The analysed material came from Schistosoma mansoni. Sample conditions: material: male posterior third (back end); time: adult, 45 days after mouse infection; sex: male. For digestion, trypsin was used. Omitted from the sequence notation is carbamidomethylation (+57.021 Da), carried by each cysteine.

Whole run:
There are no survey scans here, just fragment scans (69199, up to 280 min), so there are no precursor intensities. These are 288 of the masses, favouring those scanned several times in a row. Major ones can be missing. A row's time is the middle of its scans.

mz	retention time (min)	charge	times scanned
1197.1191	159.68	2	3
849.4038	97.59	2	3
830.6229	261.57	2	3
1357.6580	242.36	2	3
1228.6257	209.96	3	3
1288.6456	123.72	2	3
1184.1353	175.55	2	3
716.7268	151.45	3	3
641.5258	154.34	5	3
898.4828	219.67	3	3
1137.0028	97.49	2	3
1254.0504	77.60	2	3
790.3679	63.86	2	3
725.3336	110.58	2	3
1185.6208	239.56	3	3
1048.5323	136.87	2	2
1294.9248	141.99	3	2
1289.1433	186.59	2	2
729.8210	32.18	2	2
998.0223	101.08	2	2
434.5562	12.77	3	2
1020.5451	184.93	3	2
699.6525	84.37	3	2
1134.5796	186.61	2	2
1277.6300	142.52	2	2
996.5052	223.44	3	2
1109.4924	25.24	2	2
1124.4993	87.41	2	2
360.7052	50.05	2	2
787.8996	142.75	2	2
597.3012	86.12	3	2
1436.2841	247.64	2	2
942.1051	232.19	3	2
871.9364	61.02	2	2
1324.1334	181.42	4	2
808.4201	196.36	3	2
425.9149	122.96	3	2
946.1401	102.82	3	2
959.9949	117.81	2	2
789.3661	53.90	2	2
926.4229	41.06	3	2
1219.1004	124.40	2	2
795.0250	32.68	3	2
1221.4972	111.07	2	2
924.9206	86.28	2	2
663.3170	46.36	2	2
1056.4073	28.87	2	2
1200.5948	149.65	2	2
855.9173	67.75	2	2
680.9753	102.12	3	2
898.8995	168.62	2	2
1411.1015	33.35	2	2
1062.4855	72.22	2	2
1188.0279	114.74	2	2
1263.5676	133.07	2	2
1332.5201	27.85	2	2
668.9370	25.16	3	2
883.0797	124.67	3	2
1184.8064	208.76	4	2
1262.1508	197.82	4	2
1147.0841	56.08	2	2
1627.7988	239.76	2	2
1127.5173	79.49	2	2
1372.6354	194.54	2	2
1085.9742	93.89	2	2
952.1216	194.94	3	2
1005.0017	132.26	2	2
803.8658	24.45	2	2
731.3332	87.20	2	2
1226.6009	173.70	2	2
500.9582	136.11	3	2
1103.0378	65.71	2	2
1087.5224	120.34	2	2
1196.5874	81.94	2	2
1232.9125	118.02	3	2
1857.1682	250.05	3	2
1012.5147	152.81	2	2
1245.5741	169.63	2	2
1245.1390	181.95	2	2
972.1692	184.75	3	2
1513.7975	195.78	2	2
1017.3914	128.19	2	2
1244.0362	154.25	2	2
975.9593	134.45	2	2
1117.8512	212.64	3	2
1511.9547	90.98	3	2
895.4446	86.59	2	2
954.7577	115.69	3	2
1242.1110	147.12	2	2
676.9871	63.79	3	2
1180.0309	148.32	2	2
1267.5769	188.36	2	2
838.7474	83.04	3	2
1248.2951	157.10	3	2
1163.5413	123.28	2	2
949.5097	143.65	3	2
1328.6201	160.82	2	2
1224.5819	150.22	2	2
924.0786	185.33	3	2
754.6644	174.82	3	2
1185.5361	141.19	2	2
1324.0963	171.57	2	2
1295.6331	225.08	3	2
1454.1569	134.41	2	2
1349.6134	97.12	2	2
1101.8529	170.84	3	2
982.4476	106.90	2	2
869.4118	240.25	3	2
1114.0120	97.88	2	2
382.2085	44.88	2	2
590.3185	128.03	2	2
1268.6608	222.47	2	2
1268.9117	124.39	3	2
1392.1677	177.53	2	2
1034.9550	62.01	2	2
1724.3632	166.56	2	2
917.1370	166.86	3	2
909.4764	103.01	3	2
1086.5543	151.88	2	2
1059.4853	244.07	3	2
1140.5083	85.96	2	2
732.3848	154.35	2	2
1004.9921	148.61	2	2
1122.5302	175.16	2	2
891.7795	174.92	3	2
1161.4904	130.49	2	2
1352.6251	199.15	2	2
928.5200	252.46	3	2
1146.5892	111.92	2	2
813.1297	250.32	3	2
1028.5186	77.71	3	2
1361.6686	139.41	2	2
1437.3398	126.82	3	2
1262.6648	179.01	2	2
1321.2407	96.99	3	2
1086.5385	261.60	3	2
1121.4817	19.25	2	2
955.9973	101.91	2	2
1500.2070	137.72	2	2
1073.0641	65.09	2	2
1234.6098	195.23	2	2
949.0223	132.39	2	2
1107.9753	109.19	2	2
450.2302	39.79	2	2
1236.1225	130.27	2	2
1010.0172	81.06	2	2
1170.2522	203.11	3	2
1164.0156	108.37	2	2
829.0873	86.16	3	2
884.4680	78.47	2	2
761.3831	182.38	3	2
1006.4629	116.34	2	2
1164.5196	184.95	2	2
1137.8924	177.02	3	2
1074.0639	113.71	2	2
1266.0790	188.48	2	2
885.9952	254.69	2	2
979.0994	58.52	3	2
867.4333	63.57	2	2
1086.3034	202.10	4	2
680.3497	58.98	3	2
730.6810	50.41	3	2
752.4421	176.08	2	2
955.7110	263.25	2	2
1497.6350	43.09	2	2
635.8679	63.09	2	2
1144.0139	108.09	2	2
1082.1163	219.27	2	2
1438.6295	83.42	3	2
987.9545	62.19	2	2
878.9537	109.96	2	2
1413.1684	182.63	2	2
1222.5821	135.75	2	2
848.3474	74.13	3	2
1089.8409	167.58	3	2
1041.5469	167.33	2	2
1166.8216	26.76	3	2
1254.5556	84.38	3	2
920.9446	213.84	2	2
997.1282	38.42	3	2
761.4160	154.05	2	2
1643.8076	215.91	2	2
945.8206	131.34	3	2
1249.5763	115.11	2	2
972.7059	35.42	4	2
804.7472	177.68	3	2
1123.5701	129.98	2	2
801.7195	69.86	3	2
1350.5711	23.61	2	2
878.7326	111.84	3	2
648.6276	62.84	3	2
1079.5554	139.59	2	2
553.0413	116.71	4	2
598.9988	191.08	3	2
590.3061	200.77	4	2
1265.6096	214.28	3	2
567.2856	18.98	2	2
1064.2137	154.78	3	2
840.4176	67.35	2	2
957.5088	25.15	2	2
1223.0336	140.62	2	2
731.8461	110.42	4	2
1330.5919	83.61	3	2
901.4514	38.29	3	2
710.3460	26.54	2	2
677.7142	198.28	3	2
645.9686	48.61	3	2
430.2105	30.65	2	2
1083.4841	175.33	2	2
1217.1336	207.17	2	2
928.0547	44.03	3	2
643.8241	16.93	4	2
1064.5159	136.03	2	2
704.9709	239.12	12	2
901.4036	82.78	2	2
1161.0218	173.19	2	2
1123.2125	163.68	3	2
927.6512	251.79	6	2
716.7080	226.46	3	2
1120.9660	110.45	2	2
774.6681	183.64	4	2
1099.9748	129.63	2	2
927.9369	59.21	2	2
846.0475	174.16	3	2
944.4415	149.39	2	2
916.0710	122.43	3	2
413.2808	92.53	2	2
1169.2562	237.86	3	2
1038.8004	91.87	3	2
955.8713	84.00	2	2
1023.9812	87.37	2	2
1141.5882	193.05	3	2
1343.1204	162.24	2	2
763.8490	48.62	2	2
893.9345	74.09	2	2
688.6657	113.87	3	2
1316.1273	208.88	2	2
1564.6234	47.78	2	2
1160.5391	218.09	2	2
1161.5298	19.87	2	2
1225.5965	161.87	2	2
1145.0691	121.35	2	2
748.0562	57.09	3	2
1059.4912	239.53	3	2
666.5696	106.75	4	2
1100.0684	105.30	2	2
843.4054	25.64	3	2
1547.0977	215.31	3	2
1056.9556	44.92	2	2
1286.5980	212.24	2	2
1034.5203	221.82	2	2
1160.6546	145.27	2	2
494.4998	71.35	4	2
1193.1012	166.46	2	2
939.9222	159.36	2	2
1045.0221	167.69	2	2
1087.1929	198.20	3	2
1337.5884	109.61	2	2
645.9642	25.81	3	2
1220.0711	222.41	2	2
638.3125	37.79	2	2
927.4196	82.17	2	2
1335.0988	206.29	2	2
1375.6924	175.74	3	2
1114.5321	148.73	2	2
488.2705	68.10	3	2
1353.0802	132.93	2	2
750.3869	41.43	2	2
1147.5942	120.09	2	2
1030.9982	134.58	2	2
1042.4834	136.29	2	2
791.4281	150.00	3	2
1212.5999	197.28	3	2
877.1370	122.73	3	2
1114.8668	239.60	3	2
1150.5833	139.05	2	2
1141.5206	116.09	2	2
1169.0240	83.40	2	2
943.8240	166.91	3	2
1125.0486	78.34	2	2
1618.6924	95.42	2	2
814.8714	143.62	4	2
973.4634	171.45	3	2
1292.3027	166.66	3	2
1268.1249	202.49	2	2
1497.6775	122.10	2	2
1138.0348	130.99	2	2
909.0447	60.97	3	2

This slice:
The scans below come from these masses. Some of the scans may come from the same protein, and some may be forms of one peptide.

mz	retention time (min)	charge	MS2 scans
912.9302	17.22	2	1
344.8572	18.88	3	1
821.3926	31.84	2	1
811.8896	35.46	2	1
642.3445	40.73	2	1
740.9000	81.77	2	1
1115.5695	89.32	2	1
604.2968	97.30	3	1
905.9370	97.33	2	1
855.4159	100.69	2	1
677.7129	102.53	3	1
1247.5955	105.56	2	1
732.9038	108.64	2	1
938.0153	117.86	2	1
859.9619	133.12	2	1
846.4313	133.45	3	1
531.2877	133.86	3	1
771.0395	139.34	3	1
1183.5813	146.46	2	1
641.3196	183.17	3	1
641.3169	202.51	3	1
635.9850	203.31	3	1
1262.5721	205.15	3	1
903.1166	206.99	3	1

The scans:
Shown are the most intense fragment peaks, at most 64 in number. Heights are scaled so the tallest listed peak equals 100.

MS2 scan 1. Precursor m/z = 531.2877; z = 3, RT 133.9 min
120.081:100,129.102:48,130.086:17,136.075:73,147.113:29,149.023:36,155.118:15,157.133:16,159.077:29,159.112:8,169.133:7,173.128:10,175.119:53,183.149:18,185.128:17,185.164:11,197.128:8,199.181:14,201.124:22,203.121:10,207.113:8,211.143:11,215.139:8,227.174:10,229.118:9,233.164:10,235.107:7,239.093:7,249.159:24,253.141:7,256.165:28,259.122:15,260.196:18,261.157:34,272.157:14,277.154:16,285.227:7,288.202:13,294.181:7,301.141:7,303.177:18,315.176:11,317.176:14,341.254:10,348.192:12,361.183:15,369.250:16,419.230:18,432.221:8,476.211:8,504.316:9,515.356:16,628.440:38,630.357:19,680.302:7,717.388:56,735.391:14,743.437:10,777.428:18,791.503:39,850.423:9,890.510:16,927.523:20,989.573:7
Fragment matches: Y immonium at 136.08; y1 at 175.12; a2 at 203.12; y2 at 303.18; y3 at 432.22; y5 at 630.36; y6 at 717.39; y8 at 927.52
First choice: VMAYSLPISVVEQR
Reliability: very likely
Competing matches: none found

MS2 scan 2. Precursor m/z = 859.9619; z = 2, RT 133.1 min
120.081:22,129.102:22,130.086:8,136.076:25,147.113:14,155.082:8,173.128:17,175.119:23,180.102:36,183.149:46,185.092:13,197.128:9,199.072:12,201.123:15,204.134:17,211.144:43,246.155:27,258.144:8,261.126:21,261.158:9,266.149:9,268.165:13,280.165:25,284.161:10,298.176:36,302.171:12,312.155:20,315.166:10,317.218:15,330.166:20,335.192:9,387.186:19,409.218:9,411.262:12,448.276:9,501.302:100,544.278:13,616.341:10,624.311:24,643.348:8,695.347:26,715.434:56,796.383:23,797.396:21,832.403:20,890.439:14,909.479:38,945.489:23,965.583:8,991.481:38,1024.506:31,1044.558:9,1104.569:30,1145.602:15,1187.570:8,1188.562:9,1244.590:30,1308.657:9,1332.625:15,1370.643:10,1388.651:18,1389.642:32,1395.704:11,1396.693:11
Fragment matches: y1-H2O at 129.10; y1-NH3 at 130.09; Y immonium at 136.08; y1 at 147.11; a2 at 183.15; y2 at 204.13; b2 at 211.14; int(SLG) at 258.14; int(PIS-H2O) at 280.17; int(PIS) at 298.18; int(LTD-H2O) at 312.16; y3 at 317.22; int(LTD) at 330.17; b4 at 411.26; y5 at 501.30; y8 at 832.40; y9 at 945.49; y10 at 1044.56; y11 at 1145.60; y12 at 1308.66; y13 at 1395.70
First choice: IPISYTVLTDDPSLGK
Reliability: near certain
Competing matches: none found

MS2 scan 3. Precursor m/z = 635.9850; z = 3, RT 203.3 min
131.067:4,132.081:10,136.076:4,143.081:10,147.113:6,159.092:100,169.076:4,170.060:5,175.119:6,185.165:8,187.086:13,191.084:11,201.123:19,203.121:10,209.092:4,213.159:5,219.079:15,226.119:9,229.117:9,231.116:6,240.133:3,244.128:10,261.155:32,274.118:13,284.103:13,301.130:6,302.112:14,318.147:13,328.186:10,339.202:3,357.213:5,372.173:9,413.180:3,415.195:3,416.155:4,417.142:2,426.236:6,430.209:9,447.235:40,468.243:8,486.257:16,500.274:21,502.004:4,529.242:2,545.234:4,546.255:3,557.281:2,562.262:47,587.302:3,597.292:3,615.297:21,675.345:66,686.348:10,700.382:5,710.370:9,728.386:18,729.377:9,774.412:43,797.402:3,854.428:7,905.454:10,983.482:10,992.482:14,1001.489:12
Fragment matches: y1 at 147.11; W immonium at 159.09; int(VI-CO) at 185.17; int(SM-CO) at 191.08; a2 at 201.12; int(MV-CO) at 203.12; int(VI) at 213.16; int(SM) at 219.08; b2 at 229.12; int(MV) at 231.12; y2-NH3 at 244.13; y2 at 261.16; int(WS) at 274.12; int(WN) at 301.13; int(DW) at 302.11; int(SMV) at 318.15; int(VID) at 328.19; b3-H2O at 339.20; b3 at 357.21; int(EEL) at 372.17; int(IDW) at 415.20; int(DWN) at 416.16; y3-NH3 at 430.21; y3 at 447.24; b4-H2O at 468.24; b4 at 486.26; int(LKEE) at 500.27; int(IDWN) at 529.24; y4-NH3 at 545.23; y4 at 562.26; a5 at 587.30; b5-H2O at 597.29; b5 at 615.30; y5 at 675.35; a6 at 700.38; b6-H2O at 710.37; b6 at 728.39; y6 at 774.41; y7 at 905.45; b8-H2O at 983.48; y8 at 992.48; b8 at 1001.49
First choice: DLKEELWSMVIDWNK
Reliability: near certain
Competing matches: none found

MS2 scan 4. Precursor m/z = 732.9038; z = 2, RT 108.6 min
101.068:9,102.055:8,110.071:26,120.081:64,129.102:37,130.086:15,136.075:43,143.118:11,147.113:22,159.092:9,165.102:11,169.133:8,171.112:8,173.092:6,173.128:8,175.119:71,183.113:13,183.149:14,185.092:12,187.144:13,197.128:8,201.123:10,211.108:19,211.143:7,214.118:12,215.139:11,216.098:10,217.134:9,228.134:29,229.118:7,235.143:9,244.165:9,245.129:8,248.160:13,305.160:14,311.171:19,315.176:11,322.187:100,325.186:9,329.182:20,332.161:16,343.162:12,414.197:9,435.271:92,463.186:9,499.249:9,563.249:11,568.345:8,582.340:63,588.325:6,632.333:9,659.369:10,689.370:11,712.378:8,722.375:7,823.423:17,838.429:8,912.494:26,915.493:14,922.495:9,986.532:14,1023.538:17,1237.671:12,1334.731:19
Fragment matches: E immonium at 102.06; y1-H2O at 129.10; y1-NH3 at 130.09; y1 at 147.11; b2-NH3 at 211.11; b2 at 228.13; y2 at 248.16; b3-H2O at 311.17; b3 at 329.18; y6 at 722.38; y7 at 823.42; y8 at 922.50; y9 at 1023.54; y11 at 1237.67
First choice: LNTLTVTTEMITK
Reliability: near certain
Competing matches: none found

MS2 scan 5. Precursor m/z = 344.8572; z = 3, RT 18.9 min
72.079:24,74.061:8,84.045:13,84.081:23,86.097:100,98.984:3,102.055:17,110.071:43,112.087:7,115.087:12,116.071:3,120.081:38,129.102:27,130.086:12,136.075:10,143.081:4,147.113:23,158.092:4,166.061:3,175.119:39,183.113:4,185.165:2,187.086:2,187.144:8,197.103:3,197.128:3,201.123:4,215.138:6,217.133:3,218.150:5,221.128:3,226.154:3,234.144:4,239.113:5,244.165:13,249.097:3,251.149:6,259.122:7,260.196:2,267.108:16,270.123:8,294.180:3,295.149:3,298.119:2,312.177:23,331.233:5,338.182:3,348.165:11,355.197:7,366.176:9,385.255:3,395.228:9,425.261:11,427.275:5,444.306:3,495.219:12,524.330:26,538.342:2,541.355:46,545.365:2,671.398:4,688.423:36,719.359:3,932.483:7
Fragment matches: V immonium at 72.08; E-H2O immonium at 84.05; L/I immonium at 86.10; E immonium at 102.06; H immonium at 110.07; R-NH3 immonium at 112.09; y1-NH3 at 158.09; y1 at 175.12; a2 at 239.11; b2-H2O at 249.10; int(IH) at 251.15; b2 at 267.11; y2-NH3 at 295.15; y2 at 312.18; a3 at 338.18; b3-H2O at 348.17; b3 at 366.18; y3 at 425.26; b4 at 495.22; y4 at 538.34
First choice: HEVEIIHR
Reliability: near certain
Competing matches: none found

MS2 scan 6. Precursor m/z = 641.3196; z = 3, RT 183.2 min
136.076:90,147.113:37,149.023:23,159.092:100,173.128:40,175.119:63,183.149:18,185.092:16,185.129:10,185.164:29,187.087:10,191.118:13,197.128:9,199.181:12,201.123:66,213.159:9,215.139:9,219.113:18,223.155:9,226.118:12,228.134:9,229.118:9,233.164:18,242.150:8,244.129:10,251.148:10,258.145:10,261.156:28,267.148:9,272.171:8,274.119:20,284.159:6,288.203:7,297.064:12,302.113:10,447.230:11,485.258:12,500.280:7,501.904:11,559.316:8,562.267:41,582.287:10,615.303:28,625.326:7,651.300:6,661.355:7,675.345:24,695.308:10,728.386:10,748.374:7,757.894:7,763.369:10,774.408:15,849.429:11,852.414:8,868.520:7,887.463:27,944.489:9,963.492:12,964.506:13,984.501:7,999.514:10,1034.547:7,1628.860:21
Against scan 3, this peptide measures about 16.00 Da heavier. Recurring here: scan 3's b5, b6, y1, y2, y3, y4, y5 and y6.
Fragment matches: y1 at 147.11; W immonium at 159.09; a2 at 201.12; b2 at 229.12; y2-NH3 at 244.13; y2 at 261.16; y3 at 447.23; y4 at 562.27; b5 at 615.30; y5 at 675.35; b6 at 728.39; y6 at 774.41; y8-CH4SO at 944.49
First choice: DLKEELWSM[Oxidation]VIDWNK
Reliability: near certain
Competing matches: none found

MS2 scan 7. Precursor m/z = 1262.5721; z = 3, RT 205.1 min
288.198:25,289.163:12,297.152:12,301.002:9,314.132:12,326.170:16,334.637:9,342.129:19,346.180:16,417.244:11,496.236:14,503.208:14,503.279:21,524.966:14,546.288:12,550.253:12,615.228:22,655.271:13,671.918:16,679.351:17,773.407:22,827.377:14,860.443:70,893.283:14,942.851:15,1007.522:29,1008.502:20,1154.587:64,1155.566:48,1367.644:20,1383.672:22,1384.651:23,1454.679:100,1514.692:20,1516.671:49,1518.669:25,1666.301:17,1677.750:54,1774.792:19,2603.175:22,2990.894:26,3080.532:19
Fragment matches: y2 at 288.20; int(PDT) at 314.13; int(DLP) at 326.17; int(PED) at 342.13; y3 at 417.24; y4 at 546.29; int(PEDASD) at 615.23; y6 at 773.41; y7 at 860.44; y8 at 1007.52; y9 at 1154.59; y11 at 1383.67; y12 at 1514.69; y13 at 1677.75
First choice: AAQPEDASDLPDTSLPLDGSQYMNDFFSQVEEIR
Reliability: very likely
Competing matches: none found

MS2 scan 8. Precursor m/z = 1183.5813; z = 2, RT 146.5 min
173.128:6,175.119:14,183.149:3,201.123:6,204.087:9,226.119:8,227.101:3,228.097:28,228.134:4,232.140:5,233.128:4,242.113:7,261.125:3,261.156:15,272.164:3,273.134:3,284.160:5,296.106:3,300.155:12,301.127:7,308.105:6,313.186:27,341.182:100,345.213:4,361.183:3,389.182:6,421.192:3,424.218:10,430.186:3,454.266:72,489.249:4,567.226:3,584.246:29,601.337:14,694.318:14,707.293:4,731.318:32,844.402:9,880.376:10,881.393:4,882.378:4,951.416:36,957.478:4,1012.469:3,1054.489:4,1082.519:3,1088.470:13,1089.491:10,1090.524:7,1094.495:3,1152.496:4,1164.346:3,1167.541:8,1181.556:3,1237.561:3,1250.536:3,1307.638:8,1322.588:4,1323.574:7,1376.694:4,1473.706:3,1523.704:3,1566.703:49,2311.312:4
Fragment matches: no assignments
First choice: none found

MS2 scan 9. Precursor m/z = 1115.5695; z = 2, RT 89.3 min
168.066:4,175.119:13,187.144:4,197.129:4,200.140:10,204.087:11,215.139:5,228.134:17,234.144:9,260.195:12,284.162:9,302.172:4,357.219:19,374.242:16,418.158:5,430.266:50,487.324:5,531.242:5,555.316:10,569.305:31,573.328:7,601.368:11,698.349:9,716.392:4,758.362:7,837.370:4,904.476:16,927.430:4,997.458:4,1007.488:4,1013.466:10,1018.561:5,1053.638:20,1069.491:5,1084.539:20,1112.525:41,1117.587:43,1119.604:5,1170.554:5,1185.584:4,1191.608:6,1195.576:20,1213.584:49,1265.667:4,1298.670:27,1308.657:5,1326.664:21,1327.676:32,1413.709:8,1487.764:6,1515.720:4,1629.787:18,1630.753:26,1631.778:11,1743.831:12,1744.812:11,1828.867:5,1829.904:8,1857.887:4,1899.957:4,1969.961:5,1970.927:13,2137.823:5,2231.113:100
Fragment matches: y2 at 260.20; int(TIS-H2O) at 284.16; int(TIS) at 302.17; b3 at 357.22; y3 at 374.24; int(STDN) at 418.16; y4 at 487.32; b5 at 569.31; y5 at 601.37; b6 at 698.35; y6 at 716.39; y8 at 904.48; b9 at 1013.47; a10 at 1084.54; b10 at 1112.53; a11 at 1185.58; b11-H2O at 1195.58; b11 at 1213.58; a12 at 1298.67; b12-H2O at 1308.66; b12 at 1326.66; b12 13C at 1327.68; b13 at 1413.71; b15 at 1629.79; b16 at 1743.83; b18 at 1970.93
First choice: LSRPDENNSVTISTDNLNIK
Reliability: near certain
Competing matches: none found

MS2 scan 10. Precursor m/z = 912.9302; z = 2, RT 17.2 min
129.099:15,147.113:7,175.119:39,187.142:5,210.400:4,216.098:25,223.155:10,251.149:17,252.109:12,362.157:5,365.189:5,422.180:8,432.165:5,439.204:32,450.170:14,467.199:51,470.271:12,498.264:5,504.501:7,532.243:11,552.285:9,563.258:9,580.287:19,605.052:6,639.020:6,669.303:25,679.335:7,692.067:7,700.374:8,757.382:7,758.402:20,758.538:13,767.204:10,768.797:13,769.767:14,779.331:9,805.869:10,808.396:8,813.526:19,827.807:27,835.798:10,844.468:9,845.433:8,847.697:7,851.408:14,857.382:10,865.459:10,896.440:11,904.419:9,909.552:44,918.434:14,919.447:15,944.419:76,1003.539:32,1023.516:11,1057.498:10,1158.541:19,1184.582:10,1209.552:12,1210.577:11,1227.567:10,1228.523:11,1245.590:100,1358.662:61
Fragment matches: y1 at 175.12; b2 at 216.10; int(HL-CO) at 223.16; int(HL) at 251.15; int(NH) at 252.11; a4 at 439.20; b4-NH3 at 450.17; b4 at 467.20; y4 at 532.24; a5 at 552.29; b5-NH3 at 563.26; b5 at 580.29; y5 at 669.30; y7 at 857.38; prec-NH3++ at 904.42; y8 at 944.42; y9 at 1057.50; y10 at 1158.54; y11-H2O at 1227.57; y11 at 1245.59; y12 at 1358.66
First choice: NTNHLSTISSTHQNDR
Reliability: near certain
Competing matches: none found

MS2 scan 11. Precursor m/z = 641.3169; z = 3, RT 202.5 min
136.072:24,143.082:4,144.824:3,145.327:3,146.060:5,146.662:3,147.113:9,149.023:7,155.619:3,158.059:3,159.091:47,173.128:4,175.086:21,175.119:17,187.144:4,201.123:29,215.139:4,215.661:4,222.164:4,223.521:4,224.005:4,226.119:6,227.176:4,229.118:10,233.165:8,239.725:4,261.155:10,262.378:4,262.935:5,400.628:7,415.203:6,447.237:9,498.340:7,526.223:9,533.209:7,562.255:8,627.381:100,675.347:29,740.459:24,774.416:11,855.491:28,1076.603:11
Same precursor as scan 6, but 19 min later. The peaks in common include that scan's b2, y1, y2, y3, y5 and y6.
Fragment matches: y1 at 147.11; W immonium at 159.09; a2 at 201.12; b2 at 229.12; y2 at 261.16; y3 at 447.24; y5 at 675.35; y6 at 774.42
First choice: DLKEELWSM[Oxidation]VIDWNK
Reliability: near certain
Competing matches: none found

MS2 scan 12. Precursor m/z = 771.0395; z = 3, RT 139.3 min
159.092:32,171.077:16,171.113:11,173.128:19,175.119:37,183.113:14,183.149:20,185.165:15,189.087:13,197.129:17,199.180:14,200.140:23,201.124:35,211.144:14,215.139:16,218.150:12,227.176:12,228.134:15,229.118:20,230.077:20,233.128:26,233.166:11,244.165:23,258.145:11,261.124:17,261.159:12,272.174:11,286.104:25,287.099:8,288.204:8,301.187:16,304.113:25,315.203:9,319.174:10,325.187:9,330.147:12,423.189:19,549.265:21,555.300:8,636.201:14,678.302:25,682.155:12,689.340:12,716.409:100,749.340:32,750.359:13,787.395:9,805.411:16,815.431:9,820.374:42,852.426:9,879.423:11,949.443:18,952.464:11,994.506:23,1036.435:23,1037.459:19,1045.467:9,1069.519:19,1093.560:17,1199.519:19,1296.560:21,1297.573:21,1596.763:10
Fragment matches: a2 at 173.13; y1 at 175.12; b2-H2O at 183.11; b2 at 201.12; y3 at 319.17; int(NLP) at 325.19; y5 at 549.27; y6 at 678.30; y7 at 749.34; b7-H2O at 787.40; b7 at 805.41; y8 at 820.37; y10 at 1036.44; y11 at 1199.52; y12 at 1296.56; y12 13C at 1297.57
First choice: VTFTENLPLPYSEAAETESGR
Reliability: near certain
Competing matches: none found

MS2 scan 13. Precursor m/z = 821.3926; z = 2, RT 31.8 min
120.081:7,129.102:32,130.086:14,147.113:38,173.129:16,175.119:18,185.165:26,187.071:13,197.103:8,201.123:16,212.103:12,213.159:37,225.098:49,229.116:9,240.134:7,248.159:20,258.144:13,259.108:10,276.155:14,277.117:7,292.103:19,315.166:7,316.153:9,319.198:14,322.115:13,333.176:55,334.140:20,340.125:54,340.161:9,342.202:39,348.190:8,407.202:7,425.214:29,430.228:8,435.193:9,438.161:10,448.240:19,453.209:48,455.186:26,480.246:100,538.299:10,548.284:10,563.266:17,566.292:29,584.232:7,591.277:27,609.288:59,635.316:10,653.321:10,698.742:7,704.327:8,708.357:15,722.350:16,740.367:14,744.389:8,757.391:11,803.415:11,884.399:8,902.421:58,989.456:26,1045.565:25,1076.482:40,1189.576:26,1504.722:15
Fragment matches: y1-H2O at 129.10; y1-NH3 at 130.09; y1 at 147.11; int(LS-CO) at 173.13; a2 at 197.10; int(LS) at 201.12; int(PN) at 212.10; b2 at 225.10; int(DI) at 229.12; y2 at 248.16; int(SDI) at 316.15; y3 at 319.20; b3-H2O at 322.12; b3 at 340.13; int(PNQ) at 340.16; int(DIL) at 342.20; a4 at 425.21; y4-H2O at 430.23; b4-H2O at 435.19; y4 at 448.24; b4 at 453.21; int(PNQD) at 455.19; a5 at 538.30; b5-H2O at 548.28; y5 at 563.27; b5 at 566.29; int(PNQDE) at 584.23; b6-H2O at 635.32; b6 at 653.32; b7-H2O at 722.35; y8-H2O at 884.40; y8 at 902.42; y9 at 989.46; y10 at 1076.48; y11 at 1189.58; y14 at 1504.72
First choice: HSDILSSPNQDEATK
Reliability: near certain
Competing matches: none found

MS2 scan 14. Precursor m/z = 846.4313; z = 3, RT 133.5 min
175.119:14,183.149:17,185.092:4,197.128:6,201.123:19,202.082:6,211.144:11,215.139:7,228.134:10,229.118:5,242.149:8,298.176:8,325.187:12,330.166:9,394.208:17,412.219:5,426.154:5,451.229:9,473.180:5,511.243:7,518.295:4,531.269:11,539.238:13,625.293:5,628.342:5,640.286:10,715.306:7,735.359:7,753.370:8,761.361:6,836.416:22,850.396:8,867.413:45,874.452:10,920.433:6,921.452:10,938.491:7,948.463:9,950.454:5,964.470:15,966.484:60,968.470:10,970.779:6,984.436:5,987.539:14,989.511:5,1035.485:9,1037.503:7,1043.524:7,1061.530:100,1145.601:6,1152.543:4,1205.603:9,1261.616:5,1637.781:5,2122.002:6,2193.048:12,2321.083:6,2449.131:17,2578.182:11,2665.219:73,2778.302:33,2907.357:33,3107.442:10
Fragment matches: int(PIN) at 325.19; int(LES) at 330.17; int(PINS) at 412.22; b4 at 426.15; int(PQSC) at 473.18; a5 at 511.24; y9++ at 531.27; b5 at 539.24; b6 at 640.29; int(PQSCLE) at 715.31; b7-H2O at 735.36; b7 at 753.37; y7 at 836.42; b8-NH3 at 850.40; b8 at 867.41; a9 at 938.49; b9-H2O at 948.46; y8 at 964.47; b9 at 966.48; y9-H2O at 1043.52; y9 at 1061.53
First choice: AGCHLTLNVPINSVPQSCLESLK
Reliability: very likely
Competing matches: none found

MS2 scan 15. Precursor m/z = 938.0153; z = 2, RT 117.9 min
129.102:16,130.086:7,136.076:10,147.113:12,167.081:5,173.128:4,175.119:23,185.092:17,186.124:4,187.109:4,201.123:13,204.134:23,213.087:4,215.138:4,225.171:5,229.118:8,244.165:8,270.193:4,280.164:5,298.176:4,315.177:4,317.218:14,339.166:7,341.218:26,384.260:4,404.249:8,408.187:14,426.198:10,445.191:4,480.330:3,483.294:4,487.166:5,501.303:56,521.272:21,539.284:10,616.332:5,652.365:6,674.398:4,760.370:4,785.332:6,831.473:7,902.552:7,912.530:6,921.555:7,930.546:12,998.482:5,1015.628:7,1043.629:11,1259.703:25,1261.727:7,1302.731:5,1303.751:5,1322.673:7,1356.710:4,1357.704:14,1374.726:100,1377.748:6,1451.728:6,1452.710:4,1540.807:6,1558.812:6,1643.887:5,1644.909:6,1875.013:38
Against scan 2, this peptide measures about 156.11 Da heavier. Recurring here: that scan's y1, y2, y3 and y5.
Fragment matches: y1-H2O at 129.10; y1-NH3 at 130.09; Y immonium at 136.08; y1 at 147.11; int(PS-H2O) at 167.08; int(IS-CO) at 173.13; int(PS) at 185.09; y2-H2O at 186.12; y2-NH3 at 187.11; int(IS) at 201.12; y2 at 204.13; int(DP) at 213.09; int(LT) at 215.14; b2 at 270.19; int(PIS-H2O) at 280.16; int(PIS) at 298.18; y3 at 317.22; y4 at 404.25; int(LTDD) at 445.19; b4 at 480.33; y5-H2O at 483.29; y5 at 501.30; y6 at 616.33; b7 at 831.47; a8 at 902.55; b8-H2O at 912.53; b8 at 930.55; a9 at 1015.63; b9 at 1043.63; b11 at 1259.70; b12-H2O at 1356.71; b12-NH3 at 1357.70; b12 at 1374.73; b14-H2O at 1540.81; b14 at 1558.81; prec at 1875.01
First choice: RIPISYTVLTDDPSLGK
Reliability: near certain
Competing matches: none found

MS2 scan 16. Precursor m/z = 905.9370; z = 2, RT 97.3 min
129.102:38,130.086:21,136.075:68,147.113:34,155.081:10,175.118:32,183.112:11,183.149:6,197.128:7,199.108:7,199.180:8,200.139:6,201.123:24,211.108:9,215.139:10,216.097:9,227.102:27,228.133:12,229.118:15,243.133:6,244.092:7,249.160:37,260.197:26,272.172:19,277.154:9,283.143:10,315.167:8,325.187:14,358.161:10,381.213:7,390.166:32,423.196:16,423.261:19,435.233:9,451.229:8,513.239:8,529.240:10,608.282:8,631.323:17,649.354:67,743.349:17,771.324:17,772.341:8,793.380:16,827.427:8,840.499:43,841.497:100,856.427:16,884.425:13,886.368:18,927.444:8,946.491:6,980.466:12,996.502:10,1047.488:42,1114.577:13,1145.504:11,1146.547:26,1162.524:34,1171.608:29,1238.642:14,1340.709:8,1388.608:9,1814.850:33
Fragment matches: y1-H2O at 129.10; y1-NH3 at 130.09; Y immonium at 136.08; y1 at 147.11; int(GEG) at 244.09; a2 at 249.16; y2 at 260.20; b2 at 277.15; int(PEY) at 390.17; y3 at 423.26; int(HIYD) at 529.24; y5 at 649.35; a8 at 856.43; b8 at 884.43; y7 at 927.44; b9 at 1047.49; b10 at 1162.52; b12 at 1388.61
First choice: YLGEGNHIYDPEYLK
Reliability: near certain
Competing matches: none found

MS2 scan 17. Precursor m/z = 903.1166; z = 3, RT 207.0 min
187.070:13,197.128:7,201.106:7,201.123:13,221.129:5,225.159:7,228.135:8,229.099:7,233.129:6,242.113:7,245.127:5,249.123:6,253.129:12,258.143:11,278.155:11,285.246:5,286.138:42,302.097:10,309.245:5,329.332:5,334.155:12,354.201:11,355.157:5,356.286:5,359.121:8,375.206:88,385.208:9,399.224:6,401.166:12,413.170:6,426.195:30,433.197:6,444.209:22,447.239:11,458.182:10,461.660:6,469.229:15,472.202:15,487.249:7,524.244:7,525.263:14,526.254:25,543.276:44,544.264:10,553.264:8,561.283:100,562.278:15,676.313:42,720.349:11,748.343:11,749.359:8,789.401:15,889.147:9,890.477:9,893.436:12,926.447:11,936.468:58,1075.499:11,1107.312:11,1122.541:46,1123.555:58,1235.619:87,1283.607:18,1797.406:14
Fragment matches: int(PM-CO) at 201.11; int(PM) at 229.10; y2 at 278.16; int(DGI) at 286.14; int(WF) at 334.16; y3 at 375.21; int(DGIL) at 399.22; int(LWF) at 447.24; y4-H2O at 543.28; y4-NH3 at 544.26; y8-NH3++ at 553.26; y4 at 561.28; y5 at 676.31; y6 at 789.40; y7 at 936.47; y8 at 1122.54; y9 at 1235.62
First choice: SMVIDWNKVGGDGILWFIDWPMK
Reliability: very likely
Competing matches: none found

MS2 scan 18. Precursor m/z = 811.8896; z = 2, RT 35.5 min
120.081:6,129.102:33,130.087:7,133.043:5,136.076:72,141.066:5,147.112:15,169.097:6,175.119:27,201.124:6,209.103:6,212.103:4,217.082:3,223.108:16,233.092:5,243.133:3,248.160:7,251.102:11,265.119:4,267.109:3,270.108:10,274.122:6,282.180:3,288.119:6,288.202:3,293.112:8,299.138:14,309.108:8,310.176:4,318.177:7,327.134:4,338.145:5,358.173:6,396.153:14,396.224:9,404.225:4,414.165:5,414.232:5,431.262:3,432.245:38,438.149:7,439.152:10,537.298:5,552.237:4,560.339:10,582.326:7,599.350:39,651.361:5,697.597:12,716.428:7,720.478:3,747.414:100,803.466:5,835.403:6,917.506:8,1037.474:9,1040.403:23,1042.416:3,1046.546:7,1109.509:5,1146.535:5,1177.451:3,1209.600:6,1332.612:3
Fragment matches: y1-H2O at 129.10; y1-NH3 at 130.09; Y immonium at 136.08; y1 at 147.11; a2 at 223.11; b2-H2O at 233.09; y2 at 248.16; b2 at 251.10; int(NSGV) at 358.17; b3-H2O at 396.15; b3 at 414.17; y4-H2O at 414.23; y4 at 432.25; y5 at 560.34; y7 at 716.43; y8 at 803.47; y9 at 917.51; y10 at 1046.55; y11 at 1209.60
First choice: YSYYENSGVKPSTK
Reliability: near certain
Competing matches: none found

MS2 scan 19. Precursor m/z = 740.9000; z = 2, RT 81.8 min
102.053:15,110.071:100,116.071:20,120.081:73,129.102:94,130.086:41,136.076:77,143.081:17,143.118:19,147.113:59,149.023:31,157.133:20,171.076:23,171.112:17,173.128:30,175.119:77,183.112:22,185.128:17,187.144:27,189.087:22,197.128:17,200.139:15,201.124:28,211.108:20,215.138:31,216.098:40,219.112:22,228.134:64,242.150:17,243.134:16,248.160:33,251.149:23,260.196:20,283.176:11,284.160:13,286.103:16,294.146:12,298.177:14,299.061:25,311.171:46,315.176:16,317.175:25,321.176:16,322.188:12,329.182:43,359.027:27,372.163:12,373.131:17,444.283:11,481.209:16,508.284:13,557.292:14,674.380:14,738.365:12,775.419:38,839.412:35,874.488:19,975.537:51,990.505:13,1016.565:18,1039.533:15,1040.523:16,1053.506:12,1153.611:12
Against scan 4, this peptide measures about 15.99 Da heavier. Shared peaks include that scan's b2, b3, y1 and y2. Shifted by that mass: that scan's y6 to 738.37, y7 to 839.41, y9 to 1039.53.
Fragment matches: E immonium at 102.05; y1-H2O at 129.10; y1-NH3 at 130.09; y1 at 147.11; a2 at 200.14; b2-NH3 at 211.11; b2 at 228.13; y2 at 248.16; b3-H2O at 311.17; b3 at 329.18; y4-CH4SO at 444.28; y4 at 508.28; y6 at 738.37; y7-CH4SO at 775.42; y7 at 839.41; y8-CH4SO at 874.49; y9-CH4SO at 975.54; y9 at 1039.53
First choice: LNTLTVTTEM[Oxidation]ITK
Reliability: near certain
Competing matches: none found

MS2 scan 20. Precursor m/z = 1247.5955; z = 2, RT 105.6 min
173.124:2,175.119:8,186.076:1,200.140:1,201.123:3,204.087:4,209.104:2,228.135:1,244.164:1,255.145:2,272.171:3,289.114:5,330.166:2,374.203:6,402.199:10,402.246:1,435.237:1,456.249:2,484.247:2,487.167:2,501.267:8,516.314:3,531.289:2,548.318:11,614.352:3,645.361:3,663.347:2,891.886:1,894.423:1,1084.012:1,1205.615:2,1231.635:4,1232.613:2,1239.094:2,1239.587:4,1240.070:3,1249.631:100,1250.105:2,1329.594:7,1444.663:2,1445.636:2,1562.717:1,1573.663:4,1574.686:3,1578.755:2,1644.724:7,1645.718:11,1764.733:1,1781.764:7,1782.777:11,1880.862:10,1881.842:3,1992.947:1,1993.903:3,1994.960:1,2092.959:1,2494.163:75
Fragment matches: y1 at 175.12; y2-NH3 at 255.15; y2 at 272.17; b3 at 289.11; a4 at 374.20; b4 at 402.20; y3 at 435.24; b5-NH3 at 484.25; b5 at 501.27; y4-NH3 at 531.29; y4 at 548.32; b6 at 614.35; y5 at 663.35; prec-NH3++ at 1239.09; prec-NH3++ 13C at 1239.59; y11 at 1329.59; y13 at 1573.66; y14 at 1644.72; y14 13C at 1645.72; y15-NH3 at 1764.73; y15 at 1781.76; y15 13C at 1782.78; y16 at 1880.86; y17 at 1993.90; y18 at 2092.96
First choice: SSNIVIVHAEDSTSNYNDIYPR
Reliability: near certain
Competing matches: none found

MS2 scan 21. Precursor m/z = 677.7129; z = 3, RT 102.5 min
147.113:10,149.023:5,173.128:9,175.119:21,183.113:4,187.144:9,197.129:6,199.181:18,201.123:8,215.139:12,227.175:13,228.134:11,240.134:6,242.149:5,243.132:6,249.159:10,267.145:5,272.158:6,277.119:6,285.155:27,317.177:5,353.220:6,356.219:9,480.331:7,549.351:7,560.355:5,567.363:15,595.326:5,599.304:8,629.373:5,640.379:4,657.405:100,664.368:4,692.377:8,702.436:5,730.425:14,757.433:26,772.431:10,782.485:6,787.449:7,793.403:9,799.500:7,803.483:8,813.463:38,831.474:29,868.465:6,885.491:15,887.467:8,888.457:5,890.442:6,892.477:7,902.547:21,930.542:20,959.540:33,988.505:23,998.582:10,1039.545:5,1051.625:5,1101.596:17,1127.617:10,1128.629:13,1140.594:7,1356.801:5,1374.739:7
Compared with scan 15, the neutral mass is about 156.10 Da heavier. Recurring here: scan 15's b4, b7, b8 and b12. Shifted by that mass: scan 15's y4 to 560.36 (y5 here), y5 to 657.41 (y6 here), y6 to 772.43 (y7 here).
Fragment matches: int(IS-CO) at 173.13; y1 at 175.12; int(IS-H2O) at 183.11; int(LT-CO) at 187.14; int(LT-H2O) at 197.13; int(IS) at 201.12; int(LT) at 215.14; b4 at 480.33; b5-H2O at 549.35; y5 at 560.36; b5 at 567.36; y6-NH3 at 640.38; y6 at 657.41; b6 at 730.43; y7 at 772.43; a7 at 803.48; b7-H2O at 813.46; b7 at 831.47; y8 at 887.47; a8 at 902.55; b8 at 930.54; y9 at 988.51; y10 at 1101.60; b12 at 1374.74
First choice: RIPISYTVLTDDPSLGKR
Reliability: near certain
Competing matches: none found

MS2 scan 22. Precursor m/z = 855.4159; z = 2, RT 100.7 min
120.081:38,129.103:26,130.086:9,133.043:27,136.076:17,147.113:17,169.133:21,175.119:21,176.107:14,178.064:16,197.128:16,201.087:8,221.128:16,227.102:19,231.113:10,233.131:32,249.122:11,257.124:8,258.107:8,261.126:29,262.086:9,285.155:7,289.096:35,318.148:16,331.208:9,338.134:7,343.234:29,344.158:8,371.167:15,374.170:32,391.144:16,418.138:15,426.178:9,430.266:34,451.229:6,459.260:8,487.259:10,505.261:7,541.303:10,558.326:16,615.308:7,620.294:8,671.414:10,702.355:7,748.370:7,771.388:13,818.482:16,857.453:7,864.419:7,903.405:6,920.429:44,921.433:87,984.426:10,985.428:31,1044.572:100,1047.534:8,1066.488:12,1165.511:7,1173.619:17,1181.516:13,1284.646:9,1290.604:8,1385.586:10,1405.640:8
Fragment matches: F immonium at 120.08; y1-H2O at 129.10; y1-NH3 at 130.09; C(cam) immonium at 133.04; y1 at 147.11; a2 at 221.13; b2-H2O at 231.11; b2 at 249.12; y3 at 343.23; int(PEF) at 374.17; b3-H2O at 391.14; int(CQE) at 418.14; y4 at 430.27; y5-NH3 at 541.30; y5 at 558.33; y6 at 671.41; y7 at 818.48; y9 at 1044.57; y10 at 1173.62; y11-NH3 at 1284.65
First choice: FTCQEPEFIQSPVK
Reliability: near certain
Competing matches: none found

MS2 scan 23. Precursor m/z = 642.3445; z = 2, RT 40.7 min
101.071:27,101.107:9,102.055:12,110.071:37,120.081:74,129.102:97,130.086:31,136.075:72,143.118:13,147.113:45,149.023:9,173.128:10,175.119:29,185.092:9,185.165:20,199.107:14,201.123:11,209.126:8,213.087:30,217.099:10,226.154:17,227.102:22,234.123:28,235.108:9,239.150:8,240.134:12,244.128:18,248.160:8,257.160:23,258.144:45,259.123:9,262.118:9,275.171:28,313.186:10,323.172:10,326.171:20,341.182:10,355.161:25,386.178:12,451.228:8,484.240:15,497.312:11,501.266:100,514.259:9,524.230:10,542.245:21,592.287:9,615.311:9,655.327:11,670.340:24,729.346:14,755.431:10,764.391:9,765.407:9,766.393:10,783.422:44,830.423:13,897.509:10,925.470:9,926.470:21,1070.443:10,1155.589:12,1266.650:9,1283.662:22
Fragment matches: Q immonium at 101.07; a1 at 101.11; E immonium at 102.06; y1-H2O at 129.10; y1-NH3 at 130.09; y1 at 147.11; b2-NH3 at 209.13; b2 at 226.15; y2-H2O at 257.16; y2-NH3 at 258.14; y2 at 275.17; a3 at 313.19; b3-H2O at 323.17; int(PDL) at 326.17; b3 at 341.18; int(PEQ) at 355.16; y4-NH3 at 484.24; y4 at 501.27; int(PDLSE) at 542.25; int(PDLSEI) at 655.33; b6 at 670.34; a7 at 755.43; b7-H2O at 765.41; b7-NH3 at 766.39; b7 at 783.42; y7 at 830.42; y10 at 1155.59
First choice: KPDLSEIPEQK
Reliability: near certain
Competing matches: none found

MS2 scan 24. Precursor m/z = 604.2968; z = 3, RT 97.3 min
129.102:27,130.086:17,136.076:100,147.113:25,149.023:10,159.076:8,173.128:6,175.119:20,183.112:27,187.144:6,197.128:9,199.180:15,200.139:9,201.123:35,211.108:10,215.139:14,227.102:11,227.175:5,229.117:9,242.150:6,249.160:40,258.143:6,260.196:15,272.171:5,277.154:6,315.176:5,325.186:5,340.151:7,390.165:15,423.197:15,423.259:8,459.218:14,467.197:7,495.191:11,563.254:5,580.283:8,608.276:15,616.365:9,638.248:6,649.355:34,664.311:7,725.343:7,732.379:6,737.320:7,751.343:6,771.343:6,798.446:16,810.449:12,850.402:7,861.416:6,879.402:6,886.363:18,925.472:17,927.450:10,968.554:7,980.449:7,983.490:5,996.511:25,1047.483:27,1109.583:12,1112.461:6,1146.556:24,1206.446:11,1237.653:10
The same neutral mass as scan 16, at another charge and at about the same time. Recurring here: that scan's b2, b9, y1, y2, y3, y5 and y7.
Fragment matches: y1-H2O at 129.10; y1-NH3 at 130.09; Y immonium at 136.08; y1 at 147.11; a2 at 249.16; y2 at 260.20; b2 at 277.15; y5++ at 325.19; int(PEY) at 390.17; y3 at 423.26; y5 at 649.36; b7 at 771.34; y7 at 927.45; b9 at 1047.48
First choice: YLGEGNHIYDPEYLK
Reliability: very likely
Competing matches: none found
Likely co-fragmented peptide: EVELTGALADGHGAEVLK, 3+, precursor 603.65. Ions: b2 at 229.12; y6 at 616.37; y8 at 810.45; y9 at 925.47; y10 at 996.51; y13 at 1237.65

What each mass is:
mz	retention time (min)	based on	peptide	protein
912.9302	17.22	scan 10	NTNHLSTISSTHQNDR	Arrestin_C domain-containing protein (A0A3Q0KKE8)
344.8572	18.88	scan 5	HEVEIIHR	Arrestin_C domain-containing protein (A0A3Q0KKE8)
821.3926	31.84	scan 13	HSDILSSPNQDEATK	Putative syntaxin (A0A5K4EAN1)
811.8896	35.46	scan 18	YSYYENSGVKPSTK	Arrestin_C domain-containing protein (A0A3Q0KKE8)
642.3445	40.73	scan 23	KPDLSEIPEQK	Arrestin_C domain-containing protein (A0A3Q0KKE8)
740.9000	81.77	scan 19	LNTLTVTTEM[Oxidation]ITK	Arrestin_C domain-containing protein (A0A3Q0KKE8)
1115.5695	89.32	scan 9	LSRPDENNSVTISTDNLNIK	Arrestin_C domain-containing protein (A0A3Q0KKE8)
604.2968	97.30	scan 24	YLGEGNHIYDPEYLK	Arrestin_C domain-containing protein (A0A3Q0KKE8)
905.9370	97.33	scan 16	YLGEGNHIYDPEYLK	Arrestin_C domain-containing protein (A0A3Q0KKE8)
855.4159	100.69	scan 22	FTCQEPEFIQSPVK	Arrestin_C domain-containing protein (A0A3Q0KKE8)
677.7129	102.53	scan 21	RIPISYTVLTDDPSLGKR	Arrestin_C domain-containing protein (A0A3Q0KKE8)
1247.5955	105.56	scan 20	SSNIVIVHAEDSTSNYNDIYPR	Arrestin_C domain-containing protein (A0A3Q0KKE8)
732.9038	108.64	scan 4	LNTLTVTTEMITK	Arrestin_C domain-containing protein (A0A3Q0KKE8)
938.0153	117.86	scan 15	RIPISYTVLTDDPSLGK	Arrestin_C domain-containing protein (A0A3Q0KKE8)
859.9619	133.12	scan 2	IPISYTVLTDDPSLGK	Arrestin_C domain-containing protein (A0A3Q0KKE8)
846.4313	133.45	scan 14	AGCHLTLNVPINSVPQSCLESLK	Arrestin_C domain-containing protein (A0A3Q0KKE8)
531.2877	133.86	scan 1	VMAYSLPISVVEQR	Arrestin_C domain-containing protein (A0A3Q0KKE8)
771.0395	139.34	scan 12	VTFTENLPLPYSEAAETESGR	Arrestin_C domain-containing protein (A0A3Q0KKE8)
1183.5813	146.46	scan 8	unknown	-
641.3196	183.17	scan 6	DLKEELWSM[Oxidation]VIDWNK	Transforming growth factor-beta-induced protein ig-h3 (A0A3Q0KT37)
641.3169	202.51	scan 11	DLKEELWSM[Oxidation]VIDWNK	Transforming growth factor-beta-induced protein ig-h3 (A0A3Q0KT37)
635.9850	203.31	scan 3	DLKEELWSMVIDWNK	Transforming growth factor-beta-induced protein ig-h3 (A0A3Q0KT37)
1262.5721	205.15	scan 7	AAQPEDASDLPDTSLPLDGSQYMNDFFSQVEEIR	Putative syntaxin (A0A5K4EAN1)
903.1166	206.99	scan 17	SMVIDWNKVGGDGILWFIDWPMK	Transforming growth factor-beta-induced protein ig-h3 (A0A3Q0KT37)

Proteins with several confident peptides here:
- Scans 1, 2, 4, 5, 9, 10, 12, 14, 15, 16, 18, 19, 20, 21, 22, 23 and 24: 15 peptides of Arrestin_C domain-containing protein (A0A3Q0KKE8). These scans cover residues 4-19, 70-83, 246-267, 348-358, 405-417, 430-447, 453-466, 515-522, 531-550, 651-671, 718-740, 755-768 and 776-790 of its 800 residues.
- Scans 3, 6, 11 and 17: 2 peptides of Transforming growth factor-beta-induced protein ig-h3 (A0A3Q0KT37). These scans cover residues 632-661 of its 667 residues.
- Scans 7 and 13: 2 peptides of Putative syntaxin (A0A5K4EAN1). These scans cover residues 11-44 and 61-75 of its 302 residues.